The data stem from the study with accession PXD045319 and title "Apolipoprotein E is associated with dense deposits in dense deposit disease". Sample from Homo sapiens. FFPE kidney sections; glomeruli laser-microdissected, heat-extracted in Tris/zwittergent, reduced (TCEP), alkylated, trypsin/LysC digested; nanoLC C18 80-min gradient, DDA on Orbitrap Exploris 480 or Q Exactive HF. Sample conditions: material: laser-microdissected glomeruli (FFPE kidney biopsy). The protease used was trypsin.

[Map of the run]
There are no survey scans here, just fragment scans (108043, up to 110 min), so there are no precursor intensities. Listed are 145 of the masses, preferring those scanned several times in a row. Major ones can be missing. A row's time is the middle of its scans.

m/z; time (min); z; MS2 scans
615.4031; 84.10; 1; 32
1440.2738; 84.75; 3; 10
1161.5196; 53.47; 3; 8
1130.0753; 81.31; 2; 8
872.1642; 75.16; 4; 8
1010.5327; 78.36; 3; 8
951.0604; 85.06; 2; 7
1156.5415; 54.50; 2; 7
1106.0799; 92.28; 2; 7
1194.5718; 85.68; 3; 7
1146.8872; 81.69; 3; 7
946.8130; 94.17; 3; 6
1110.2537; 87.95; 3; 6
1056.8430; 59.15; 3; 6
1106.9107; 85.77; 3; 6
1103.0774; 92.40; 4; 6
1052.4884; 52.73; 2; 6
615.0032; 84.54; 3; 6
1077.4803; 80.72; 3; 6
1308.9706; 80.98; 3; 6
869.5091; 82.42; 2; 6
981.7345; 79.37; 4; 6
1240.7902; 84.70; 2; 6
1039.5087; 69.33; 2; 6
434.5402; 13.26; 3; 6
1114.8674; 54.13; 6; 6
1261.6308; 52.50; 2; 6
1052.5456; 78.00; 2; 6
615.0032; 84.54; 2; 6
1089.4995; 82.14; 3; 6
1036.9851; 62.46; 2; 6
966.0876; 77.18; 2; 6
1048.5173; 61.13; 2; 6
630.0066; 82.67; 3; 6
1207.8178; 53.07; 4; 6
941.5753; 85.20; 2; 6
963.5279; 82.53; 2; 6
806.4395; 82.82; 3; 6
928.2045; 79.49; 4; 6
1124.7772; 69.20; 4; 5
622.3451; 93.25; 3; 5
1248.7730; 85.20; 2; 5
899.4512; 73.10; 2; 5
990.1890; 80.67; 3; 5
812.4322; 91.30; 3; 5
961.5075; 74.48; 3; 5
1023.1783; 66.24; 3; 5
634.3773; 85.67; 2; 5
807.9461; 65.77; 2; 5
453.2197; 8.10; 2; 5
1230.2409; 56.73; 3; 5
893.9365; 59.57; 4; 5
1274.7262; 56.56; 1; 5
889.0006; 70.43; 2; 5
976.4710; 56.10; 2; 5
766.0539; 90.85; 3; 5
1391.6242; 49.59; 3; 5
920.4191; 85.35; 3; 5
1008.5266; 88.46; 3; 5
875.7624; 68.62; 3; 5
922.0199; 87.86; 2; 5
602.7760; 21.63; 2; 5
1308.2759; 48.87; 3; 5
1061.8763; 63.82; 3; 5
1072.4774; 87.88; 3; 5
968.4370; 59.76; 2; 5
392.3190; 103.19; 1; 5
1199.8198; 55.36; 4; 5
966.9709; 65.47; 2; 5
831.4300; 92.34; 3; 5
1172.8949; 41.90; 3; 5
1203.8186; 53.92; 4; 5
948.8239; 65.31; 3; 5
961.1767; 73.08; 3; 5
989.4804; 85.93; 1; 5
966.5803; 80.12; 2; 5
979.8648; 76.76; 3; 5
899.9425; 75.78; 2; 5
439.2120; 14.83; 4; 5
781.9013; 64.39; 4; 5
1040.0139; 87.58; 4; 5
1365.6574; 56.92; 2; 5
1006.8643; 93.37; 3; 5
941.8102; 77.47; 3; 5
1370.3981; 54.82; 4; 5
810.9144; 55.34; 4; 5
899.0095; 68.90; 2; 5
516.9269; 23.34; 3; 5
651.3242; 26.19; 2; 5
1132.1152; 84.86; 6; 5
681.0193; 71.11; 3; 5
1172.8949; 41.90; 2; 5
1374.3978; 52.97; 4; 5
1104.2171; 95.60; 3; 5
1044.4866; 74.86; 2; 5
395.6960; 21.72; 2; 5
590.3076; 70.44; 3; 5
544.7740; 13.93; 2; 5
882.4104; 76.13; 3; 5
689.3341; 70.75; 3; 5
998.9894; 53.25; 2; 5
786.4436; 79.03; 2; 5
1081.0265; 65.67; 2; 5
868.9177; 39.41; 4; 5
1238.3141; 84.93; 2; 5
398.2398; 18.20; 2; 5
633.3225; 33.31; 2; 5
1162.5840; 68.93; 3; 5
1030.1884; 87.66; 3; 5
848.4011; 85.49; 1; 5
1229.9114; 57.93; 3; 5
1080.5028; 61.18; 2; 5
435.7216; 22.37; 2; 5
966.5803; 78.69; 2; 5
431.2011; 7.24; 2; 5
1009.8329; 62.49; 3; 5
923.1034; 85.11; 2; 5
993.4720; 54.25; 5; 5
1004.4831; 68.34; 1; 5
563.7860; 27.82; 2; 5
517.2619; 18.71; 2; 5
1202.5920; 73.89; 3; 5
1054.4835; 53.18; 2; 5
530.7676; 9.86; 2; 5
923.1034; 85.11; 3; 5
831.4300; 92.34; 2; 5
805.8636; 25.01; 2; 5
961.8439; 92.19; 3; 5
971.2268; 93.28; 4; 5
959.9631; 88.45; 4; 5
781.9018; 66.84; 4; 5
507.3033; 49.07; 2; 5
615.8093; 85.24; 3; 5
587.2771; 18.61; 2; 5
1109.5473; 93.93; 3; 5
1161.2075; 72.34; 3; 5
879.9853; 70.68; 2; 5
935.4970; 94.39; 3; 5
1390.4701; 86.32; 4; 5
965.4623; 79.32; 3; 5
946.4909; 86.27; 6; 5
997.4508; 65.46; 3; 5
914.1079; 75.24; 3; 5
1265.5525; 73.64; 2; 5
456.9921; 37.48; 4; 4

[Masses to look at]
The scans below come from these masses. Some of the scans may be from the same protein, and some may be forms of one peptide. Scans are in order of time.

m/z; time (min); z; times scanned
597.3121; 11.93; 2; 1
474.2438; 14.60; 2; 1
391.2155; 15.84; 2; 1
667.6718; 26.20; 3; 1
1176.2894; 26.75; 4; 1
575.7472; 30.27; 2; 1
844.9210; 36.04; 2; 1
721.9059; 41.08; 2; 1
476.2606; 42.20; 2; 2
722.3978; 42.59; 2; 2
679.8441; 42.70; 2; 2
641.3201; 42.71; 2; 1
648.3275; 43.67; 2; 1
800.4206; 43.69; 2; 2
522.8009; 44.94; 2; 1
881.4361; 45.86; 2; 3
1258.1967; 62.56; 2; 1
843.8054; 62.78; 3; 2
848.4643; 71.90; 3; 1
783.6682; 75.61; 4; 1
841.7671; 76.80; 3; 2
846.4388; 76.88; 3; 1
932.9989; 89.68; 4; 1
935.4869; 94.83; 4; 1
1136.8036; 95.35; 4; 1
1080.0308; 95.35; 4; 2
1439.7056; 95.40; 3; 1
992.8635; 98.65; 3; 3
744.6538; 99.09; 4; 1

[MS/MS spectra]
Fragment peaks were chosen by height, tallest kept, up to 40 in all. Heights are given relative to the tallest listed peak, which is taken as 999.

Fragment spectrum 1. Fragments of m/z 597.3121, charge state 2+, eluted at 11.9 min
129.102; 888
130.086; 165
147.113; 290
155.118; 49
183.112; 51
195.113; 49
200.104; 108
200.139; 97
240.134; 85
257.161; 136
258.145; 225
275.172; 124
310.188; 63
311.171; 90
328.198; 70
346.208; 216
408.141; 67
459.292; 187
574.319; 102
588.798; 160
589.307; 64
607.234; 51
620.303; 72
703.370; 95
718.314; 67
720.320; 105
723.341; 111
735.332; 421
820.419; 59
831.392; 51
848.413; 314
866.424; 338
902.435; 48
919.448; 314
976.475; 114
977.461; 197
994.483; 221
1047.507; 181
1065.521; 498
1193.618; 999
Fragment annotation:
129.102  y1-H2O
130.086  y1-NH3
147.113  y1
183.112  b2-NH3
200.104  internal AQ
200.139  b2
257.161  y2-H2O
258.145  y2-NH3
275.172  y2
310.188  b3-H2O
311.171  b3-NH3
328.198  b3
346.208  y3
408.141  internal YED
459.292  y4
574.319  y5
588.798  p-NH3++
620.303  b5
735.332  b6
820.419  a7
831.392  b7-NH3
848.413  b7
866.424  y7
919.448  b8
976.475  y8-H2O
977.461  y8-NH3
994.483  y8
1047.507  b9
1065.521  y9
1193.618  p
Match: KAQYEDIAQK, probability 99%
Source protein: Keratin, type II cytoskeletal 1 (KRT1, P04264) (or a close relative), a common contaminant

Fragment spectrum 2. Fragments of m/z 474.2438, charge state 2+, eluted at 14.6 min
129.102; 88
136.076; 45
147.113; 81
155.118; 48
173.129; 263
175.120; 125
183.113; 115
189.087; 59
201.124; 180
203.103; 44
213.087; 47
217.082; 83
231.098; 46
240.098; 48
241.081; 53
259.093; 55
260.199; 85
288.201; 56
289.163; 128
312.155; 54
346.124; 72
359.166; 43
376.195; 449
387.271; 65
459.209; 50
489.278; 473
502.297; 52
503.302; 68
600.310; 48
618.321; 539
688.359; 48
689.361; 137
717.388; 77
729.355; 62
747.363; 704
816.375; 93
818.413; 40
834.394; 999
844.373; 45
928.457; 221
Fragment annotation:
173.129  a2
175.120  y1
183.113  b2-H2O
189.087  internal SE-CO
201.124  b2
217.082  internal SE
231.098  internal EE-CO
241.081  internal EE-H2O
259.093  internal EE
289.163  y3
312.155  b3-H2O
346.124  internal SEE
359.166  y4-NH3
376.195  y4
459.209  b4
489.278  y5
600.310  y6-H2O
618.321  y6
729.355  y7-H2O
747.363  y7
834.394  y8
Match: LSEELSGGR, probability 99%
Source protein: Actin-related protein 3 (ACTR3, P61158) (or a close relative)

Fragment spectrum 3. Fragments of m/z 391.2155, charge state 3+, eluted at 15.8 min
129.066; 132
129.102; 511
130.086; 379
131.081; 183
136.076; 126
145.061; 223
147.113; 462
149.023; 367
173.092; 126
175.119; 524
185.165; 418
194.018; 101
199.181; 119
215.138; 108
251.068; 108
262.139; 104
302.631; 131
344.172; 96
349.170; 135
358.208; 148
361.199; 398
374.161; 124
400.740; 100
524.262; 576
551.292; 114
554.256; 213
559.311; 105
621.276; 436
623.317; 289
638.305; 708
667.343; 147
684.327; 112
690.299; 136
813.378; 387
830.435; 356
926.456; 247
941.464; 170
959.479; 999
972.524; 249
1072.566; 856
Fragment annotation:
129.102  y1-H2O
130.086  y1-NH3
147.113  y1
185.165  a2
262.139  y2
349.170  y3
358.208  y6++
559.311  y5
830.435  y7
941.464  y8-H2O
959.479  y8
1072.566  y9
Match: VLEDRPLSDK, probability 99%
Source protein: Integrin beta-3 (ITGB3, P05106)

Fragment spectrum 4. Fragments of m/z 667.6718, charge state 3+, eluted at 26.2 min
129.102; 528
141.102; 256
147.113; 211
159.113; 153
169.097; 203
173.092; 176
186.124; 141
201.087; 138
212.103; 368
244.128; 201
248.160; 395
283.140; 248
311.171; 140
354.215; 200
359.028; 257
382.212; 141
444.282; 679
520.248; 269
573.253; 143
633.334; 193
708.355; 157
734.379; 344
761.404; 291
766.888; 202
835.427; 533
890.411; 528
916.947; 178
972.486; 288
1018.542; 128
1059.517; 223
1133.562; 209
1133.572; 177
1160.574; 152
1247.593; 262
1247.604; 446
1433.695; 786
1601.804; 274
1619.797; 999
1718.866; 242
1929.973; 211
Fragment annotation:
141.102  a2
169.097  b2
212.103  internal PN
283.140  b3
311.171  internal PNV
354.215  a4
382.212  b4
520.248  y6
633.334  y7
734.379  y8
766.888  y16++
835.427  y9
972.486  y10
1059.517  y11
1160.574  y12
1247.593  y13
1433.695  y15
1619.797  y17
1718.866  y18
1929.973  y20
Match: APNVSVSVSTSHTTISGGGSR, probability 99%
Source protein: Keratin, type II cytoskeletal 1 (KRT1, P04264) (or a close relative), a common contaminant

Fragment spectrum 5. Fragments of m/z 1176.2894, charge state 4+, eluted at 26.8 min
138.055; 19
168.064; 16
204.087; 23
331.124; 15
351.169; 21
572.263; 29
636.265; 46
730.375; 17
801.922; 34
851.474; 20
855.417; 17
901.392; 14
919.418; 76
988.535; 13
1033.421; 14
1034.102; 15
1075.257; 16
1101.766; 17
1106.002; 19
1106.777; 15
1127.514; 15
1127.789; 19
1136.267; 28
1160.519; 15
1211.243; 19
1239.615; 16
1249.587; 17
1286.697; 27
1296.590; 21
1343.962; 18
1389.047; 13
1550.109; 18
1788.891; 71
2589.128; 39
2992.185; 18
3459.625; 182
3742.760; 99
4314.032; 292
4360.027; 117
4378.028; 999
Fragment annotation: none made
Match: no confident match

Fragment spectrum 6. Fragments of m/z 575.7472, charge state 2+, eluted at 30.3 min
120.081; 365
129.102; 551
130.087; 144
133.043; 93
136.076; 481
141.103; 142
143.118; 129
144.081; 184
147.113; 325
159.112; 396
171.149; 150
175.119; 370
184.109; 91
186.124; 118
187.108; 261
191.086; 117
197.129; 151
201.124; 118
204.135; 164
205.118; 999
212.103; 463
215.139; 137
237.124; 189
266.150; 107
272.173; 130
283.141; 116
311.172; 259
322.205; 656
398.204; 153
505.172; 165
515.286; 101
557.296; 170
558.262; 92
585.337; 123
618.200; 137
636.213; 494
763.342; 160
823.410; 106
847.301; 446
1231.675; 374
Fragment annotation:
133.043  imm(C(cam))
187.108  y2-H2O
191.086  a2
205.118  y2
283.141  internal APN
311.172  internal PNV
398.204  internal PNVS
515.286  y5
618.200  b6-H2O
636.213  b6
847.301  b8
Match: MSGEC(+57.02)APNVSV, probability 70% / other, probability 30%
Source protein: Keratin, type II cytoskeletal 1 (KRT1, P04264) (or a close relative), a common contaminant, if the peptide is right

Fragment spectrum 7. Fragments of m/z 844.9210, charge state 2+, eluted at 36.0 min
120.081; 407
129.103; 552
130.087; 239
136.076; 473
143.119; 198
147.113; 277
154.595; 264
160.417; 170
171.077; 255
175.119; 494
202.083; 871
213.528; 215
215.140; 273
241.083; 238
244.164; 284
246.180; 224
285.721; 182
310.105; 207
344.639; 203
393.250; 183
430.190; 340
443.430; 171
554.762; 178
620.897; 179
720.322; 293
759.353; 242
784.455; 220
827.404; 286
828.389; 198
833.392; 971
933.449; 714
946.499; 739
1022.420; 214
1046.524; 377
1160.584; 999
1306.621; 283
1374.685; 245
Fragment annotation:
129.103  y1-H2O
130.087  y1-NH3
147.113  y1
202.083  b2
246.180  y2
430.190  b4
933.449  y8
1046.524  y9
1160.584  y10
1374.685  y12
Match: SNIDVNIN(+0.98)SQEEVVK, probability 50% / SNIDVNINSQ(+0.98)EEVVK, probability 45%
The site of the modification is ambiguous.
Source protein: Band 4.1-like protein 5 (EPB41L5, Q9HCM4)

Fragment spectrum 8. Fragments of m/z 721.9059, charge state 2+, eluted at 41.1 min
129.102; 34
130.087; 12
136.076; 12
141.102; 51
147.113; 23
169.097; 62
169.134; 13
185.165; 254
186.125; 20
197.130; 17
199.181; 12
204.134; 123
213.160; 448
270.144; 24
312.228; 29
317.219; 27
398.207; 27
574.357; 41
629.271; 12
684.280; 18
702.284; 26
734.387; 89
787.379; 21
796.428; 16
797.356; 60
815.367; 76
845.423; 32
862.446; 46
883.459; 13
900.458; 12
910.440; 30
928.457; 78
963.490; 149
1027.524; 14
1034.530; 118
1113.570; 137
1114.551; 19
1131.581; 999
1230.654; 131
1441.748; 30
Fragment annotation:
129.102  y1-H2O
130.087  y1-NH3
141.102  internal PA-CO
147.113  y1
169.097  internal PA
169.134  internal VP-CO
185.165  a2
186.125  y2-H2O
197.130  internal VP
204.134  y2
213.160  b2
270.144  internal PAT
312.228  b3
317.219  y3
574.357  y6
734.387  y7
845.423  y8-NH3
862.446  y8
963.490  y9
1034.530  y10
1113.570  y11-H2O
1114.551  y11-NH3
1131.581  y11
1230.654  y12
Match: LVVPATQC(+57.02)GSLIGK, probability 99%
Source protein: Poly(rC)-binding protein 1 (PCBP1, Q15365)

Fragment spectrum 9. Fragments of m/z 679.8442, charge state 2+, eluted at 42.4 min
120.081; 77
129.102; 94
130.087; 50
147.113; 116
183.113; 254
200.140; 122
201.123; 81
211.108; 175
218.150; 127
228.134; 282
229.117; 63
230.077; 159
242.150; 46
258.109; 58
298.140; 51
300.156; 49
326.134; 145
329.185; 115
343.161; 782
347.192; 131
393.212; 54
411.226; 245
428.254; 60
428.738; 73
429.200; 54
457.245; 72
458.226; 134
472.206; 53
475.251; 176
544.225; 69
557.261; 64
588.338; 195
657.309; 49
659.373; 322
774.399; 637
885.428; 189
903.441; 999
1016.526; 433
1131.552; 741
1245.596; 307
Fragment annotation:
129.102  y1-H2O
130.087  y1-NH3
147.113  y1
200.140  a2
201.123  y2-NH3
211.108  b2-NH3
218.150  y2
228.134  b2
229.117  internal DL
230.077  internal ND
242.150  internal LQ
258.109  internal QQ(+0.98)
300.156  internal DAL
326.134  b3-NH3
329.185  y3-H2O
343.161  b3
347.192  y3
429.200  internal LEDA
458.226  y4-NH3
472.206  internal NDLE
475.251  y4
588.338  y5
659.373  y6
774.399  y7
885.428  y8-H2O
903.441  y8
1016.526  y9
1131.552  y10
1245.596  y11
Match: LNDLEDALQQ(+0.98)AK, probability 98%
Source protein: Keratin, type II cytoskeletal 1 (KRT1, P04264) (or a close relative), a common contaminant

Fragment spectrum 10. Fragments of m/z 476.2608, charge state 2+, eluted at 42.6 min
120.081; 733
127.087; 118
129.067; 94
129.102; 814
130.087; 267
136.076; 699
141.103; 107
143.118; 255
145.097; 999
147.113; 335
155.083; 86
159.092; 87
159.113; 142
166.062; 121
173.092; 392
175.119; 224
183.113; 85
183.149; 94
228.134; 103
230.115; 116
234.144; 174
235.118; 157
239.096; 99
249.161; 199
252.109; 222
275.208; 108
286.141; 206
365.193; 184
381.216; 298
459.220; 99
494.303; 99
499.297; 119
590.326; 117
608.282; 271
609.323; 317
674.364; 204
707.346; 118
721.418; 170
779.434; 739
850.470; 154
Fragment annotation:
120.081  imm(F)
129.067  internal AG
129.102  y1-H2O
130.087  y1-NH3
145.097  a2
147.113  y1
155.083  b2-H2O
173.092  b2
230.115  b3
234.144  y2
286.141  internal GID
381.216  y3
494.303  y4
609.323  y5
779.434  y7
850.470  y8
Match: TAGIDIFSK, probability 99%
Source protein: Chloride intracellular channel protein 5 (CLIC5, Q9NZA1)

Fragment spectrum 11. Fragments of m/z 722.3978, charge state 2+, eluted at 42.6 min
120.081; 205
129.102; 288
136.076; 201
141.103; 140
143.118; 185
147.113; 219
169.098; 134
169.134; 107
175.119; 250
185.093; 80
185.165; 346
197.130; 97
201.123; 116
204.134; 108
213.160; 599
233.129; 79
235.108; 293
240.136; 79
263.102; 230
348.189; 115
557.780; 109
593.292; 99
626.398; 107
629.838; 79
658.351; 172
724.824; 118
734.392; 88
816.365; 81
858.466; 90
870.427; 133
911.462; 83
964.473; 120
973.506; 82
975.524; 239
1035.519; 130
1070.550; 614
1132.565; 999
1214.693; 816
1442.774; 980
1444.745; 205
Against scan 8, the neutral mass is about 0.98 Da heavier. The peaks in common include that scan's b2, y1, y2 and y7. Moved by the same mass: that scan's y9 to 964.473, y10 to 1035.519, y11 to 1132.565.
Fragment annotation:
129.102  y1-H2O
147.113  y1
185.165  a2
204.134  y2
213.160  b2
557.780  y11-H2O++
734.392  y7
870.427  b8
964.473  y9
1035.519  y10
1132.565  y11
Match: LVVPATQ(+0.98)C(+57.02)GSLIGK, probability 98%
Source protein: Poly(rC)-binding protein 1 (PCBP1, Q15365)

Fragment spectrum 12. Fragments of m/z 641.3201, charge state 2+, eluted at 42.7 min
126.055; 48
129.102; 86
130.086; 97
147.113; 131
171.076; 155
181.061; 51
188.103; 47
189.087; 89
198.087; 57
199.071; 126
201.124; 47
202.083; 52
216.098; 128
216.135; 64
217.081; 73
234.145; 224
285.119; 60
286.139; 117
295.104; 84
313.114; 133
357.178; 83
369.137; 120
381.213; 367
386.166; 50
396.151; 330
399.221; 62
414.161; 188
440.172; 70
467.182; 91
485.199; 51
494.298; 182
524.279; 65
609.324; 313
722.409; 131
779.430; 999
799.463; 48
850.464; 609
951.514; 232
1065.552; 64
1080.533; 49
Against scan 10, this peptide measures about 330.12 Da heavier. Shared peaks include that scan's y1, y2, y3, y4, y5, y7 and y8.
Fragment annotation:
129.102  y1-H2O
130.086  y1-NH3
147.113  y1
188.103  internal NT-CO
189.087  a2
198.087  internal NT-H2O
199.071  b2-H2O
202.083  internal SN
216.098  internal NT
216.135  y2-H2O
217.081  b2
234.145  y2
286.139  internal GID
313.114  b3-H2O
357.178  internal AGID
381.213  y3
399.221  internal GIDI
414.161  b4-H2O
485.199  b5-H2O
494.298  y4
524.279  y10-H2O++
609.324  y5
722.409  y6
779.430  y7
850.464  y8
951.514  y9
1065.552  y10
Match: ESNTAGIDIFSK, probability 99%
Source protein: Chloride intracellular channel protein 5 (CLIC5, Q9NZA1)

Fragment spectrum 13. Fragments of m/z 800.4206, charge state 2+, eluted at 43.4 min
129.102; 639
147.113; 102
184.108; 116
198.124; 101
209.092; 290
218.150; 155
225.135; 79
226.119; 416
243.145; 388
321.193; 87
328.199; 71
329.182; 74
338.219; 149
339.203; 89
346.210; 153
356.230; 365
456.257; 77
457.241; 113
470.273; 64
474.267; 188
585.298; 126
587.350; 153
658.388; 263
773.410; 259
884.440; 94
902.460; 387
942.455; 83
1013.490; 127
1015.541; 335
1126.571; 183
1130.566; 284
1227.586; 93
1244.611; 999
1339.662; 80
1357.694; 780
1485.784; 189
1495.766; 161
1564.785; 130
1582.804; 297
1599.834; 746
Compared with scan 9, the neutral mass is about 241.15 Da heavier. The peaks in common include scan 9's y1 and y2. Shifted by that mass: that scan's y7 to 1015.541 (y9 here).
Fragment annotation:
129.102  y1-H2O
147.113  y1
218.150  y2
225.135  b2-H2O
226.119  b2-NH3
243.145  b2
328.199  y3-H2O
329.182  y3-NH3
338.219  b3-H2O
339.203  b3-NH3
346.210  y3
356.230  b3
456.257  y4-H2O
457.241  y4-NH3
470.273  b4
474.267  y4
585.298  b5
587.350  y5
658.388  y6
773.410  y7
884.440  y8-H2O
902.460  y8
942.455  b8
1013.490  b9
1015.541  y9
1126.571  b10
1130.566  y10
1227.586  y11-NH3
1244.611  y11
1357.694  y12
1485.784  y13
1599.834  p
Match: NKLNDLEDALQQAK, probability 99%
Source protein: Keratin, type II cytoskeletal 1 (KRT1, P04264) (or a close relative), a common contaminant

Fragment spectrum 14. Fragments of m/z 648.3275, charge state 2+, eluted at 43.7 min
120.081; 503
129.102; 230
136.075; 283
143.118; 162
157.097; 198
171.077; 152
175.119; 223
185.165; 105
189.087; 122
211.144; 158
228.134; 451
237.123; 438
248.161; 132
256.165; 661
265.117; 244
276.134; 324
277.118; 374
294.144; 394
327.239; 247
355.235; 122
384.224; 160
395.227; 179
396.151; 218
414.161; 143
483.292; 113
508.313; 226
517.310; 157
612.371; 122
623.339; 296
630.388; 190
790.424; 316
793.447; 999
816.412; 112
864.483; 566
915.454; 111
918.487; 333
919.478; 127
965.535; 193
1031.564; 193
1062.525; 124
Fragment annotation: none made
Match: no reliable match

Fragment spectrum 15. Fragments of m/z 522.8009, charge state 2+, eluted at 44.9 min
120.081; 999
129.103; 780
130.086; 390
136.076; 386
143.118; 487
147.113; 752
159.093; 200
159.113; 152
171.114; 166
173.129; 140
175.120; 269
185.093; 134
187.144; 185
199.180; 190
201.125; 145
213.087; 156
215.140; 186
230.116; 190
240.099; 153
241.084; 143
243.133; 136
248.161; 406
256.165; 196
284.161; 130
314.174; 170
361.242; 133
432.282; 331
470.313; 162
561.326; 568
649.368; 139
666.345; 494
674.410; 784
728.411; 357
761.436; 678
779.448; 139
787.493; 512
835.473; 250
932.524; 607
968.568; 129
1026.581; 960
Fragment annotation:
129.103  y1-H2O
130.086  y1-NH3
147.113  y1
230.116  a2
240.099  b2-H2O
241.084  b2-NH3
248.161  y2
314.174  internal LEA
361.242  y3
432.282  y4
561.326  y5
666.345  b6-H2O
674.410  y6
787.493  y7
Match: QELLEALTK, probability 99%
Source protein: X-ray repair cross-complementing protein 6 (XRCC6, P12956)

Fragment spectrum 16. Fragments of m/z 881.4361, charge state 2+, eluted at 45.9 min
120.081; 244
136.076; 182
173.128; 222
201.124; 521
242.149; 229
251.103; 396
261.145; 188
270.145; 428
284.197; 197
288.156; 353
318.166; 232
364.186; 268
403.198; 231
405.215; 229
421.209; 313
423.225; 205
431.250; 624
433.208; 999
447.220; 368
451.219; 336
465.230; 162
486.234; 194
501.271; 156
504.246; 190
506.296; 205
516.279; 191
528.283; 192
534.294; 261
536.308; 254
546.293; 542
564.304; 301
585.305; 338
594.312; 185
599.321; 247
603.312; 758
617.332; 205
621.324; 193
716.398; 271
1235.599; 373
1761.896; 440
Fragment annotation: none made
Match: unknown

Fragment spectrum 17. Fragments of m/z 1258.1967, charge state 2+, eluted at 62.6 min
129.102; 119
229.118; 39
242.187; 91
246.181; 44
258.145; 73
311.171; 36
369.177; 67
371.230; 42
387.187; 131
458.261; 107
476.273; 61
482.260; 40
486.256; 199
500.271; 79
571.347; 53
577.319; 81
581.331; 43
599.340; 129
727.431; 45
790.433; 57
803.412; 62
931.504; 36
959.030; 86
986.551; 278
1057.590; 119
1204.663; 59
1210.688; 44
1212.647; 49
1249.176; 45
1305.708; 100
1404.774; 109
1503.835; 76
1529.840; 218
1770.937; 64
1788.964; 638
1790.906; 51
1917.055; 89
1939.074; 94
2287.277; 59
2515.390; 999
Fragment annotation:
129.102  y1-H2O
229.118  b2
242.187  internal LK
246.181  y2
258.145  internal TGV
311.171  internal PVN
369.177  b4-H2O
371.230  internal TGVL
387.187  b4
458.261  y4-H2O
476.273  y4
486.256  b5
571.347  a6
577.319  y5
581.331  b6-H2O
599.340  b6
727.431  b7
790.433  y7
959.030  y18++
986.551  y9
1057.590  y10
1204.663  y11
1210.688  b12
1305.708  y12
1404.774  y13
1503.835  y14
1529.840  b15
1770.937  y17-H2O
1788.964  y17
1917.055  y18
1939.074  b19
2287.277  y22
2515.390  p
Match: VETGVLKPGMVVTFAPVNVTTEVK, probability 99%
Source protein: Elongation factor 1-alpha 1 (EEF1A1, P68104) (or a close relative)

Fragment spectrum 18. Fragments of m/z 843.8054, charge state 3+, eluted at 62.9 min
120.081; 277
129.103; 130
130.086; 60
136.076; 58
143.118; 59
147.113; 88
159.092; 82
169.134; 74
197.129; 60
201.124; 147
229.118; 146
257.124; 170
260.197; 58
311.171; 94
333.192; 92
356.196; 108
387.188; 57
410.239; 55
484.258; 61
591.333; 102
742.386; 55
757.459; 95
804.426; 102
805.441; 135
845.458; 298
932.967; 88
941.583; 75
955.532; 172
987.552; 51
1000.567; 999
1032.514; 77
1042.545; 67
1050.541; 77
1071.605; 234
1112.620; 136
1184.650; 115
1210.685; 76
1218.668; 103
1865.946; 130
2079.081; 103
Fragment annotation:
120.081  imm(F)
129.103  y1-H2O
130.086  y1-NH3
147.113  y1
169.134  internal PV-CO
197.129  internal PV
201.124  a2
229.118  b2
311.171  internal PVN
387.188  b4
410.239  internal PVNV
484.258  internal PGMVV
591.333  y5
805.441  b16-NH3++
1000.567  y9
1071.605  y10
1210.685  b12
1218.668  y11
Match: VETGVLKPGMVVTFAPVNVTTE(+14.02)VK, probability 25% / other, probability 75%
Source protein: Elongation factor 1-alpha 1 (EEF1A1, P68104) (or a close relative), if the peptide is right

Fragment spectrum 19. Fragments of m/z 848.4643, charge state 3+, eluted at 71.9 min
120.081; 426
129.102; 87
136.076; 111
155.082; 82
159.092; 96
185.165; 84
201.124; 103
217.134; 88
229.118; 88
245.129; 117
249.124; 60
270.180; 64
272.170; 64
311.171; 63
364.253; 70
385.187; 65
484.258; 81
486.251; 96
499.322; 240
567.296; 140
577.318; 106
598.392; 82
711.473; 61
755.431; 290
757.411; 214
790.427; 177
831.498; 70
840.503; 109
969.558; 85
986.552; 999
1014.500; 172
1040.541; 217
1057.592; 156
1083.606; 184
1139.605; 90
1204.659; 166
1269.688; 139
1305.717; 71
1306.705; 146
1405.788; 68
Fragment annotation:
120.081  imm(F)
129.102  y1-H2O
155.082  internal PG
201.124  a2
229.118  b2
249.124  internal TF
270.180  internal LK(+27.99)
311.171  internal K(+27.99)PG
385.187  internal PGMV
484.258  internal PGMVV
486.251  b5
577.318  y5
755.431  b7
790.427  y7
986.552  y9
1040.541  b10
1057.592  y10
1139.605  b11
1204.659  y11
1305.717  y12
Match: VETGVLK(+27.99)PGMVVTFAPVNVTTEVK, probability 40% / other, probability 60%
Source protein: Elongation factor 1-alpha 1 (EEF1A1, P68104) (or a close relative), if the peptide is right

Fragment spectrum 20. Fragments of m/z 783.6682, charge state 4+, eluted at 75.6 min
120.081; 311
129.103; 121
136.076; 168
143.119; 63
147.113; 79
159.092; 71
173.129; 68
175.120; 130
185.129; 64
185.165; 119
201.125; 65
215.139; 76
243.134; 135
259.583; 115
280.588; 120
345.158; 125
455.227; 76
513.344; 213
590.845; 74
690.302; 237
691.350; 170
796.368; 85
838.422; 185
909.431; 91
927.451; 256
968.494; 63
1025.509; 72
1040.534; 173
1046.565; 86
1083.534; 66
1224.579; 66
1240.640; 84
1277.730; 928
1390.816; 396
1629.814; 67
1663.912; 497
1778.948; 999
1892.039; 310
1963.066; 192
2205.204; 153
Fragment annotation:
175.120  y1
185.129  internal AL
215.139  internal LE-CO
243.134  internal LE
455.227  b10-H2O++
513.344  y4
590.845  y10++
796.368  b9-H2O
909.431  b10-H2O
927.451  b10
1040.534  b11
1046.565  y18++
1277.730  y11
1390.816  y12
1663.912  y14
1778.948  y15
1892.039  y16
1963.066  y17
2205.204  y19
Match: KDGNASGTT(-18.01)LLEALDC(+57.02)ILPPTRPTDKPLR, probability 10% / KDGNASGT(-18.01)TLLEALDC(+57.02)ILPPTRPTDKPLR, probability 10% / KD(-18.01)GNASGTTLLEALDC(+57.02)ILPPTRPTDKPLR, probability 10% / KDGNAS(-18.01)GTTLLEALDC(+57.02)ILPPTRPTDKPLR, probability 5% / other, probability 65%
The site of the modification is ambiguous.
Source protein: Elongation factor 1-alpha 1 (EEF1A1, P68104) (or a close relative), if the peptide is right

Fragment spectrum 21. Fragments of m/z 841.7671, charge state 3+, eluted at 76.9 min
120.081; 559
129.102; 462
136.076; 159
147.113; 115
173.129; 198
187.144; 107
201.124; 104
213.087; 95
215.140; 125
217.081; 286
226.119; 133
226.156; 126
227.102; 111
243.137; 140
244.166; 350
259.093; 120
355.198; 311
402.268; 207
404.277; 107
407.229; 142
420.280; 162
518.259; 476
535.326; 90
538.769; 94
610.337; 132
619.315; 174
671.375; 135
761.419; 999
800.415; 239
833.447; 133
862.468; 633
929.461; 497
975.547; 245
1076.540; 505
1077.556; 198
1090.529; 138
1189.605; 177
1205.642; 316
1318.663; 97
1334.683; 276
Fragment annotation:
120.081  imm(F)
129.102  y1-H2O
136.076  imm(Y)
147.113  y1
187.144  internal TL-CO
215.140  internal TL
217.081  b2
226.156  y2-H2O
227.102  internal PE
244.166  y2
259.093  internal EE
355.198  internal PEK
407.229  y3
518.259  internal PEKY
535.326  y4
538.769  b9++
671.375  b6
761.419  y6
800.415  b7
862.468  y7
929.461  b8
975.547  y8
1076.540  b9
1189.605  b10
1205.642  y10
1318.663  b11
1334.683  y11
Match: TDVNKIEEFLEETLTPEKYPK, probability 99%
Source protein: Chloride intracellular channel protein 5 (CLIC5, Q9NZA1)

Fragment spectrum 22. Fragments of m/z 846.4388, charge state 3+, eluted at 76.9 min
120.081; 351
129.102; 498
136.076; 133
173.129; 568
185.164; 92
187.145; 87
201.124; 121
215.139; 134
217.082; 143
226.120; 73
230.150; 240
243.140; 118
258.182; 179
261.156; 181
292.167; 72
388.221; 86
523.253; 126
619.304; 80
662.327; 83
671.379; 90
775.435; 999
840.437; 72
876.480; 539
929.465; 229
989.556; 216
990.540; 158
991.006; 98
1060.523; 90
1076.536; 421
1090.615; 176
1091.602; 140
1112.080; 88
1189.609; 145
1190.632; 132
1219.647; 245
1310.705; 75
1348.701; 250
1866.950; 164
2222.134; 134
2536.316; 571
Fragment annotation:
120.081  imm(F)
129.102  y1-H2O
136.076  imm(Y)
187.145  internal TL-CO
215.139  internal TL
217.082  b2
388.221  y6++
671.379  b6
775.435  y6
840.437  p-H2O+++
876.480  y7
929.465  b8
989.556  y8
1076.536  b9
1090.615  y9
1189.609  b10
1219.647  y10
1348.701  y11
1866.950  y15
2222.134  y18
Match: TDVNKIEEFLEETLTPEK(+14.02)YPK, probability 25% / TDVNKIEEFLEETLTPEKYPK(+14.02), probability 10% / TDVNKIEEFLEETLTPE(+14.02)KYPK, probability 10% / other, probability 55%
The site of the modification is ambiguous.
Source protein: Chloride intracellular channel protein 5 (CLIC5, Q9NZA1), if the peptide is right

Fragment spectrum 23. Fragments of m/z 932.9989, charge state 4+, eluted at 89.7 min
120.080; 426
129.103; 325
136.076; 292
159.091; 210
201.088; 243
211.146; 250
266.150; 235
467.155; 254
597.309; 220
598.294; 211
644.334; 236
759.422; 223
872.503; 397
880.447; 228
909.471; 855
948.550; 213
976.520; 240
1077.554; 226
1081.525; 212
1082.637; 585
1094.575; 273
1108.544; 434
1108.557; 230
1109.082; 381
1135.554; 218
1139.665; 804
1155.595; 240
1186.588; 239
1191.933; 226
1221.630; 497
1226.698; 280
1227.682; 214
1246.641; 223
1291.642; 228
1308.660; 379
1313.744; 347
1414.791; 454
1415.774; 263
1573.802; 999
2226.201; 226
Fragment annotation:
120.080  imm(F)
129.103  y1-H2O
201.088  internal AE
211.146  internal PI
266.150  internal PPA
644.334  b19+++
759.422  y7
872.503  y8
909.471  b18++
1082.637  y10
1108.544  b11
1108.557  b22++
1139.665  y11
1221.630  b12
1226.698  y12
1291.642  b13-NH3
1308.660  b13
1313.744  y13
1414.791  y14
1573.802  b16
Match: EGHGNKDGISLISPPAPFLVDAVTSSGPILAEEAVLK, probability 90%
Source protein: Band 4.1-like protein 5 (EPB41L5, Q9HCM4)

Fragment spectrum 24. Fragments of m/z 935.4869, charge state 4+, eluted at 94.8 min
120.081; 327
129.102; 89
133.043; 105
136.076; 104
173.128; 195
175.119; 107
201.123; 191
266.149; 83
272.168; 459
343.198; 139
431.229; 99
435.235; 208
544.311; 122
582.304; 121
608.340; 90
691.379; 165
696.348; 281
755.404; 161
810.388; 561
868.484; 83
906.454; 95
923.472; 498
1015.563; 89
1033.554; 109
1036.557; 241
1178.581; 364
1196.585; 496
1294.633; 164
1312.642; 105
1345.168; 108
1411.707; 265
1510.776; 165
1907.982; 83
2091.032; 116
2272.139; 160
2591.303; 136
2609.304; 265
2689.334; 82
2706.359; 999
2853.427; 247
Fragment annotation:
120.081  imm(F)
136.076  imm(Y)
173.128  a2
175.119  y1
201.123  b2
272.168  y2
343.198  b4
431.229  internal PSVF
435.235  y3
544.311  internal PSVFI
582.304  y4
608.340  b7-H2O
691.379  internal PSVFIF
696.348  y5
755.404  b8-H2O
810.388  y6
868.484  b9-H2O
906.454  y16++
923.472  y7
1015.563  b10-H2O
1036.557  y8
1345.168  y24-NH3++
2591.303  y23-H2O
2609.304  y23
2689.334  y24-NH3
2706.359  y24
2853.427  y25
Match: TVAAPSVFIFPPSDEQLKSGTASVVC(+71.04)LLNNFYPR, probability 30% / other, probability 70%
Source protein: Immunoglobulin kappa light chain (P0DOX7) (or a close relative), if the peptide is right

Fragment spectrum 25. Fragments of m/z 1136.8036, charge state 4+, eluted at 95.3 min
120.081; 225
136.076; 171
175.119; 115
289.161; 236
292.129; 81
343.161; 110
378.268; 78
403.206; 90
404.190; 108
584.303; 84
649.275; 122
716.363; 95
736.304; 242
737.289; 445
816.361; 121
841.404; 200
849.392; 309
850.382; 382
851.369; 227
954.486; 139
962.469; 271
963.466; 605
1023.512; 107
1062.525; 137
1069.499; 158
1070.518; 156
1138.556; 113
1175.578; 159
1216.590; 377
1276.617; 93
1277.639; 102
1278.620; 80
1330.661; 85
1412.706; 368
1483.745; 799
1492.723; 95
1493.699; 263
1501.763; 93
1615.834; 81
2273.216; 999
Fragment annotation:
120.081  imm(F)
136.076  imm(Y)
175.119  y1
289.161  y2
292.129  internal YQ
343.161  b3
403.206  y3
584.303  b5
649.275  y5
736.304  y6
841.404  b7
849.392  y7
954.486  b8
962.469  y8
963.466  y8 isotope
1069.499  b9
1175.578  y10
1216.590  b10
1276.617  y11
1412.706  b12-H2O
1483.745  b13-H2O
1492.723  y13
1501.763  b13
Match: LDNLQQEIDFLTALYQAELSQM(+15.99)QTQISETNVILSMDNNR picked at isotope +1, probability 35% / LDNLQQEIDFLTALYQAELSQM(+15.99)QTQISETNVILSMDN(+0.98)NR, probability 15% / LDNLQQEIDFLTALYQAELSQM(+15.99)QTQ(+0.98)ISETNVILSMDNNR, probability 5% / LDNLQQEIDFLTALYQ(+0.98)AELSQM(+15.99)QTQISETNVILSMDNNR, probability 5% / other, probability 40%
Source protein: Keratin, type II cytoskeletal 1 (KRT1, P04264) (or a close relative), a common contaminant, if the peptide is right

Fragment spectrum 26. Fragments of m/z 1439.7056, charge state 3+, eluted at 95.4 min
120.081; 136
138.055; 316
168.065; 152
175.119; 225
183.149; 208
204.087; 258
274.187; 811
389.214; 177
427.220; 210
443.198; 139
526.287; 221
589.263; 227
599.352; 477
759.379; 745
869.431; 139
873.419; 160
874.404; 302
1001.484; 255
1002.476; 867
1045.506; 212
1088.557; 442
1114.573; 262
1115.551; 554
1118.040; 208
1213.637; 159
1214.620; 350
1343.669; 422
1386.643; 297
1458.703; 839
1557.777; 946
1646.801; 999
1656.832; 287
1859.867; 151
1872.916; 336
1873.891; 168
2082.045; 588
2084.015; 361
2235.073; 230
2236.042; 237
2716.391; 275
Fragment annotation:
120.081  imm(F)
175.119  y1
274.187  y2
389.214  y3
427.220  internal PISE
526.287  internal PISEV
589.263  internal PDFTQ
599.352  y5
759.379  y6
874.404  y7
1002.476  y8
1045.506  b18-NH3++
1088.557  b9
1115.551  y9
1118.040  b19++
1214.620  y10
1343.669  y11
1458.703  y12
1557.777  y13
1646.801  b14
1656.832  y14
1859.867  b32++
1872.916  y16
2235.073  b19
Match: FLGPEIFFHPEFANPDFTQPISEVVDEVIQN(+0.98)C(+57.02)PIDVR, probability 65% / FLGPEIFFHPEFANPDFTQPISEVVDEVIQ(+0.98)NC(+57.02)PIDVR, probability 20%
The site of the modification is ambiguous.
Source protein: Actin-related protein 3 (ACTR3, P61158)

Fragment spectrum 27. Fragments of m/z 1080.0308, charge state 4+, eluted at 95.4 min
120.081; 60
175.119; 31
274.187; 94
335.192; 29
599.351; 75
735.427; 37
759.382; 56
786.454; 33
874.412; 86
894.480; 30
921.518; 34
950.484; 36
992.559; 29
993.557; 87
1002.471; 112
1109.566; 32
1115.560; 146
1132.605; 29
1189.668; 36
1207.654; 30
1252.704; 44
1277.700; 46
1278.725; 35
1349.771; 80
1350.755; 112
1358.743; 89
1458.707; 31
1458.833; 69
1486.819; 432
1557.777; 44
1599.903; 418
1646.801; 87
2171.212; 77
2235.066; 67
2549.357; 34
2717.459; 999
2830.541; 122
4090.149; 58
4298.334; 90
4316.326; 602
Fragment annotation:
120.081  imm(F)
175.119  y1
274.187  y2
599.351  y5
759.382  y6
874.412  y7
1002.471  y8
1115.560  y9
1458.707  y12
1557.777  y13
1646.801  b14
2235.066  b19
Match: FLGPEIFFHPEFANPDFTQPISEVVDEVIQN(+0.98)C(+57.02)PIDVR, probability 90%
Source protein: Actin-related protein 3 (ACTR3, P61158)

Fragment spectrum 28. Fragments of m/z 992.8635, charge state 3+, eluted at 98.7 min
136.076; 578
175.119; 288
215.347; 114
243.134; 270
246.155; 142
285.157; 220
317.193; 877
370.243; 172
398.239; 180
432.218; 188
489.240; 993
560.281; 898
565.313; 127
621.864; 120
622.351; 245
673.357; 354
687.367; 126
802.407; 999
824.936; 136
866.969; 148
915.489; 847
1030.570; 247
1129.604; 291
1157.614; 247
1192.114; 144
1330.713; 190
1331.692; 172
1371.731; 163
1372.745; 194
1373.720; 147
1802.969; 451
Fragment annotation:
136.076  imm(Y)
175.119  y1
243.134  internal LE
246.155  y2
285.157  internal GVGA
317.193  y3
370.243  a5
398.239  b5
432.218  y4
489.240  y5
560.281  y6
673.357  y7
802.407  y8
915.489  y9
1129.604  b12
1157.614  y11
1192.114  y22++
1371.731  b14
1372.745  b14 isotope
Match: IGVGAPVYMAAVLEYLTAEILELAGN(+0.98)AAR, probability 98%
Source protein: Core histone macro-H2A.1 (MACROH2A1, O75367)

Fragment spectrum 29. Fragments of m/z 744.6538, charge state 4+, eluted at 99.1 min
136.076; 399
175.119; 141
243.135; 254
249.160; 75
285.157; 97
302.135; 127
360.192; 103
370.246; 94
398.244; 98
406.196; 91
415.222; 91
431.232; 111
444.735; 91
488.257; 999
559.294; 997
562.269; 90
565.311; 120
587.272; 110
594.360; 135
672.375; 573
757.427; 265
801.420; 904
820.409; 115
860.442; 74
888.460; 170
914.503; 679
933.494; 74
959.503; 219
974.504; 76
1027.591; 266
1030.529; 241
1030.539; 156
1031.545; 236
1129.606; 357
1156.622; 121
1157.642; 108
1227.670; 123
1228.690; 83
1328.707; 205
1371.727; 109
Compared with scan 28, the neutral mass is about 0.98 Da lighter. Shared peaks include scan 28's b5, b12, b14 and y1. Moved by the same mass: scan 28's y4 to 431.232, y5 to 488.257, y6 to 559.294, y7 to 672.375, y8 to 801.420.
Fragment annotation:
136.076  imm(Y)
175.119  y1
243.135  internal LE
285.157  internal GVGA
302.135  internal TAE
360.192  internal PVY
370.246  a5
398.244  b5
406.196  internal LEY
431.232  y4
488.257  y5
559.294  y6
562.269  internal PVYMA
594.360  b7
672.375  y7
757.427  b8
801.420  y8
888.460  b9
914.503  y9
959.503  b10
1027.591  y10
1030.539  b11
1129.606  b12
1156.622  y11
1227.670  y12
1328.707  y13
1371.727  b14
Match: IGVGAPVYMAAVLEYLTAEILELAGNAAR, probability 99%
Source protein: Core histone macro-H2A.1 (MACROH2A1, O75367)

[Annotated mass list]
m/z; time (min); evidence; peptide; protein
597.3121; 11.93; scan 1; KAQYEDIAQK; KRT1 (or a close relative), a contaminant
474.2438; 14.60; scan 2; LSEELSGGR; ACTR3 (or a close relative)
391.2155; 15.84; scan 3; VLEDRPLSDK; ITGB3
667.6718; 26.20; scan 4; APNVSVSVSTSHTTISGGGSR; KRT1 (or a close relative), a contaminant
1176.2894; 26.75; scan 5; not assigned; -
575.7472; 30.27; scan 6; MSGEC(+57.02)APNVSV (uncertain); KRT1 (or a close relative), a contaminant, if the peptide is right
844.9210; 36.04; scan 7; SNIDVNIN(+0.98)SQEEVVK (site uncertain); EPB41L5
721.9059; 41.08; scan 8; LVVPATQC(+57.02)GSLIGK; PCBP1
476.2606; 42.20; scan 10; TAGIDIFSK; CLIC5
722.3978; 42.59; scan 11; LVVPATQ(+0.98)C(+57.02)GSLIGK; PCBP1
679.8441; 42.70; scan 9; LNDLEDALQQ(+0.98)AK; KRT1 (or a close relative), a contaminant
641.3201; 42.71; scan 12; ESNTAGIDIFSK; CLIC5
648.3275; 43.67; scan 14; not assigned; -
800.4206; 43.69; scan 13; NKLNDLEDALQQAK; KRT1 (or a close relative), a contaminant
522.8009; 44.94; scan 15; QELLEALTK; XRCC6
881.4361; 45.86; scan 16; not assigned; -
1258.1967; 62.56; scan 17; VETGVLKPGMVVTFAPVNVTTEVK; EEF1A1 (or a close relative)
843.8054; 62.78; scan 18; VETGVLKPGMVVTFAPVNVTTE(+14.02)VK (only a guess); EEF1A1 (or a close relative), if the peptide is right
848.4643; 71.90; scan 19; VETGVLK(+27.99)PGMVVTFAPVNVTTEVK (only a guess); EEF1A1 (or a close relative), if the peptide is right
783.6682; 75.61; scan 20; KDGNASGTT(-18.01)LLEALDC(+57.02)ILPPTRPTDKPLR (only a guess); EEF1A1 (or a close relative), if the peptide is right
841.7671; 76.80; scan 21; TDVNKIEEFLEETLTPEKYPK; CLIC5
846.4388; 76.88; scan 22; TDVNKIEEFLEETLTPEK(+14.02)YPK (only a guess); CLIC5, if the peptide is right
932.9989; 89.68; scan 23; EGHGNKDGISLISPPAPFLVDAVTSSGPILAEEAVLK; EPB41L5
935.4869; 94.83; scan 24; TVAAPSVFIFPPSDEQLKSGTASVVC(+71.04)LLNNFYPR (only a guess); Immunoglobulin kappa light chain (P0DOX7) (or a close relative), if the peptide is right
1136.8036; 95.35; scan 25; LDNLQQEIDFLTALYQAELSQM(+15.99)QTQISETNVILSMDNNR picked at isotope +1 (only a guess); KRT1 (or a close relative), a contaminant, if the peptide is right
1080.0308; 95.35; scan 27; FLGPEIFFHPEFANPDFTQPISEVVDEVIQN(+0.98)C(+57.02)PIDVR; ACTR3
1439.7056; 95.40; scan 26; FLGPEIFFHPEFANPDFTQPISEVVDEVIQN(+0.98)C(+57.02)PIDVR (site uncertain); ACTR3
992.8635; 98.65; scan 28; IGVGAPVYMAAVLEYLTAEILELAGN(+0.98)AAR; MACROH2A1
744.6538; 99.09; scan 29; IGVGAPVYMAAVLEYLTAEILELAGNAAR; MACROH2A1

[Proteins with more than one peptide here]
- Scans 1, 4, 9 and 13: 4 peptides of Keratin, type II cytoskeletal 1 (KRT1, P04264), a common contaminant. These scans cover residues 355-364, 442-455 and 498-518 of its 644 residues. Scans 6 and 25 may belong here too.
- Scans 2, 26 and 27: 2 peptides of Actin-related protein 3 (ACTR3, P61158). These scans cover residues 276-312 and 349-357 of its 418 residues. 1 of the peptides could also come from a close relative.
- Scans 7 and 23: 2 peptides of Band 4.1-like protein 5 (EPB41L5, Q9HCM4). These scans cover residues 524-538 and 688-724 of its 733 residues.
- Scans 10, 12 and 21: 3 peptides of Chloride intracellular channel protein 5 (CLIC5, Q9NZA1). These scans cover residues 242-262 and 269-280 of its 410 residues. Scan 22 may belong here too.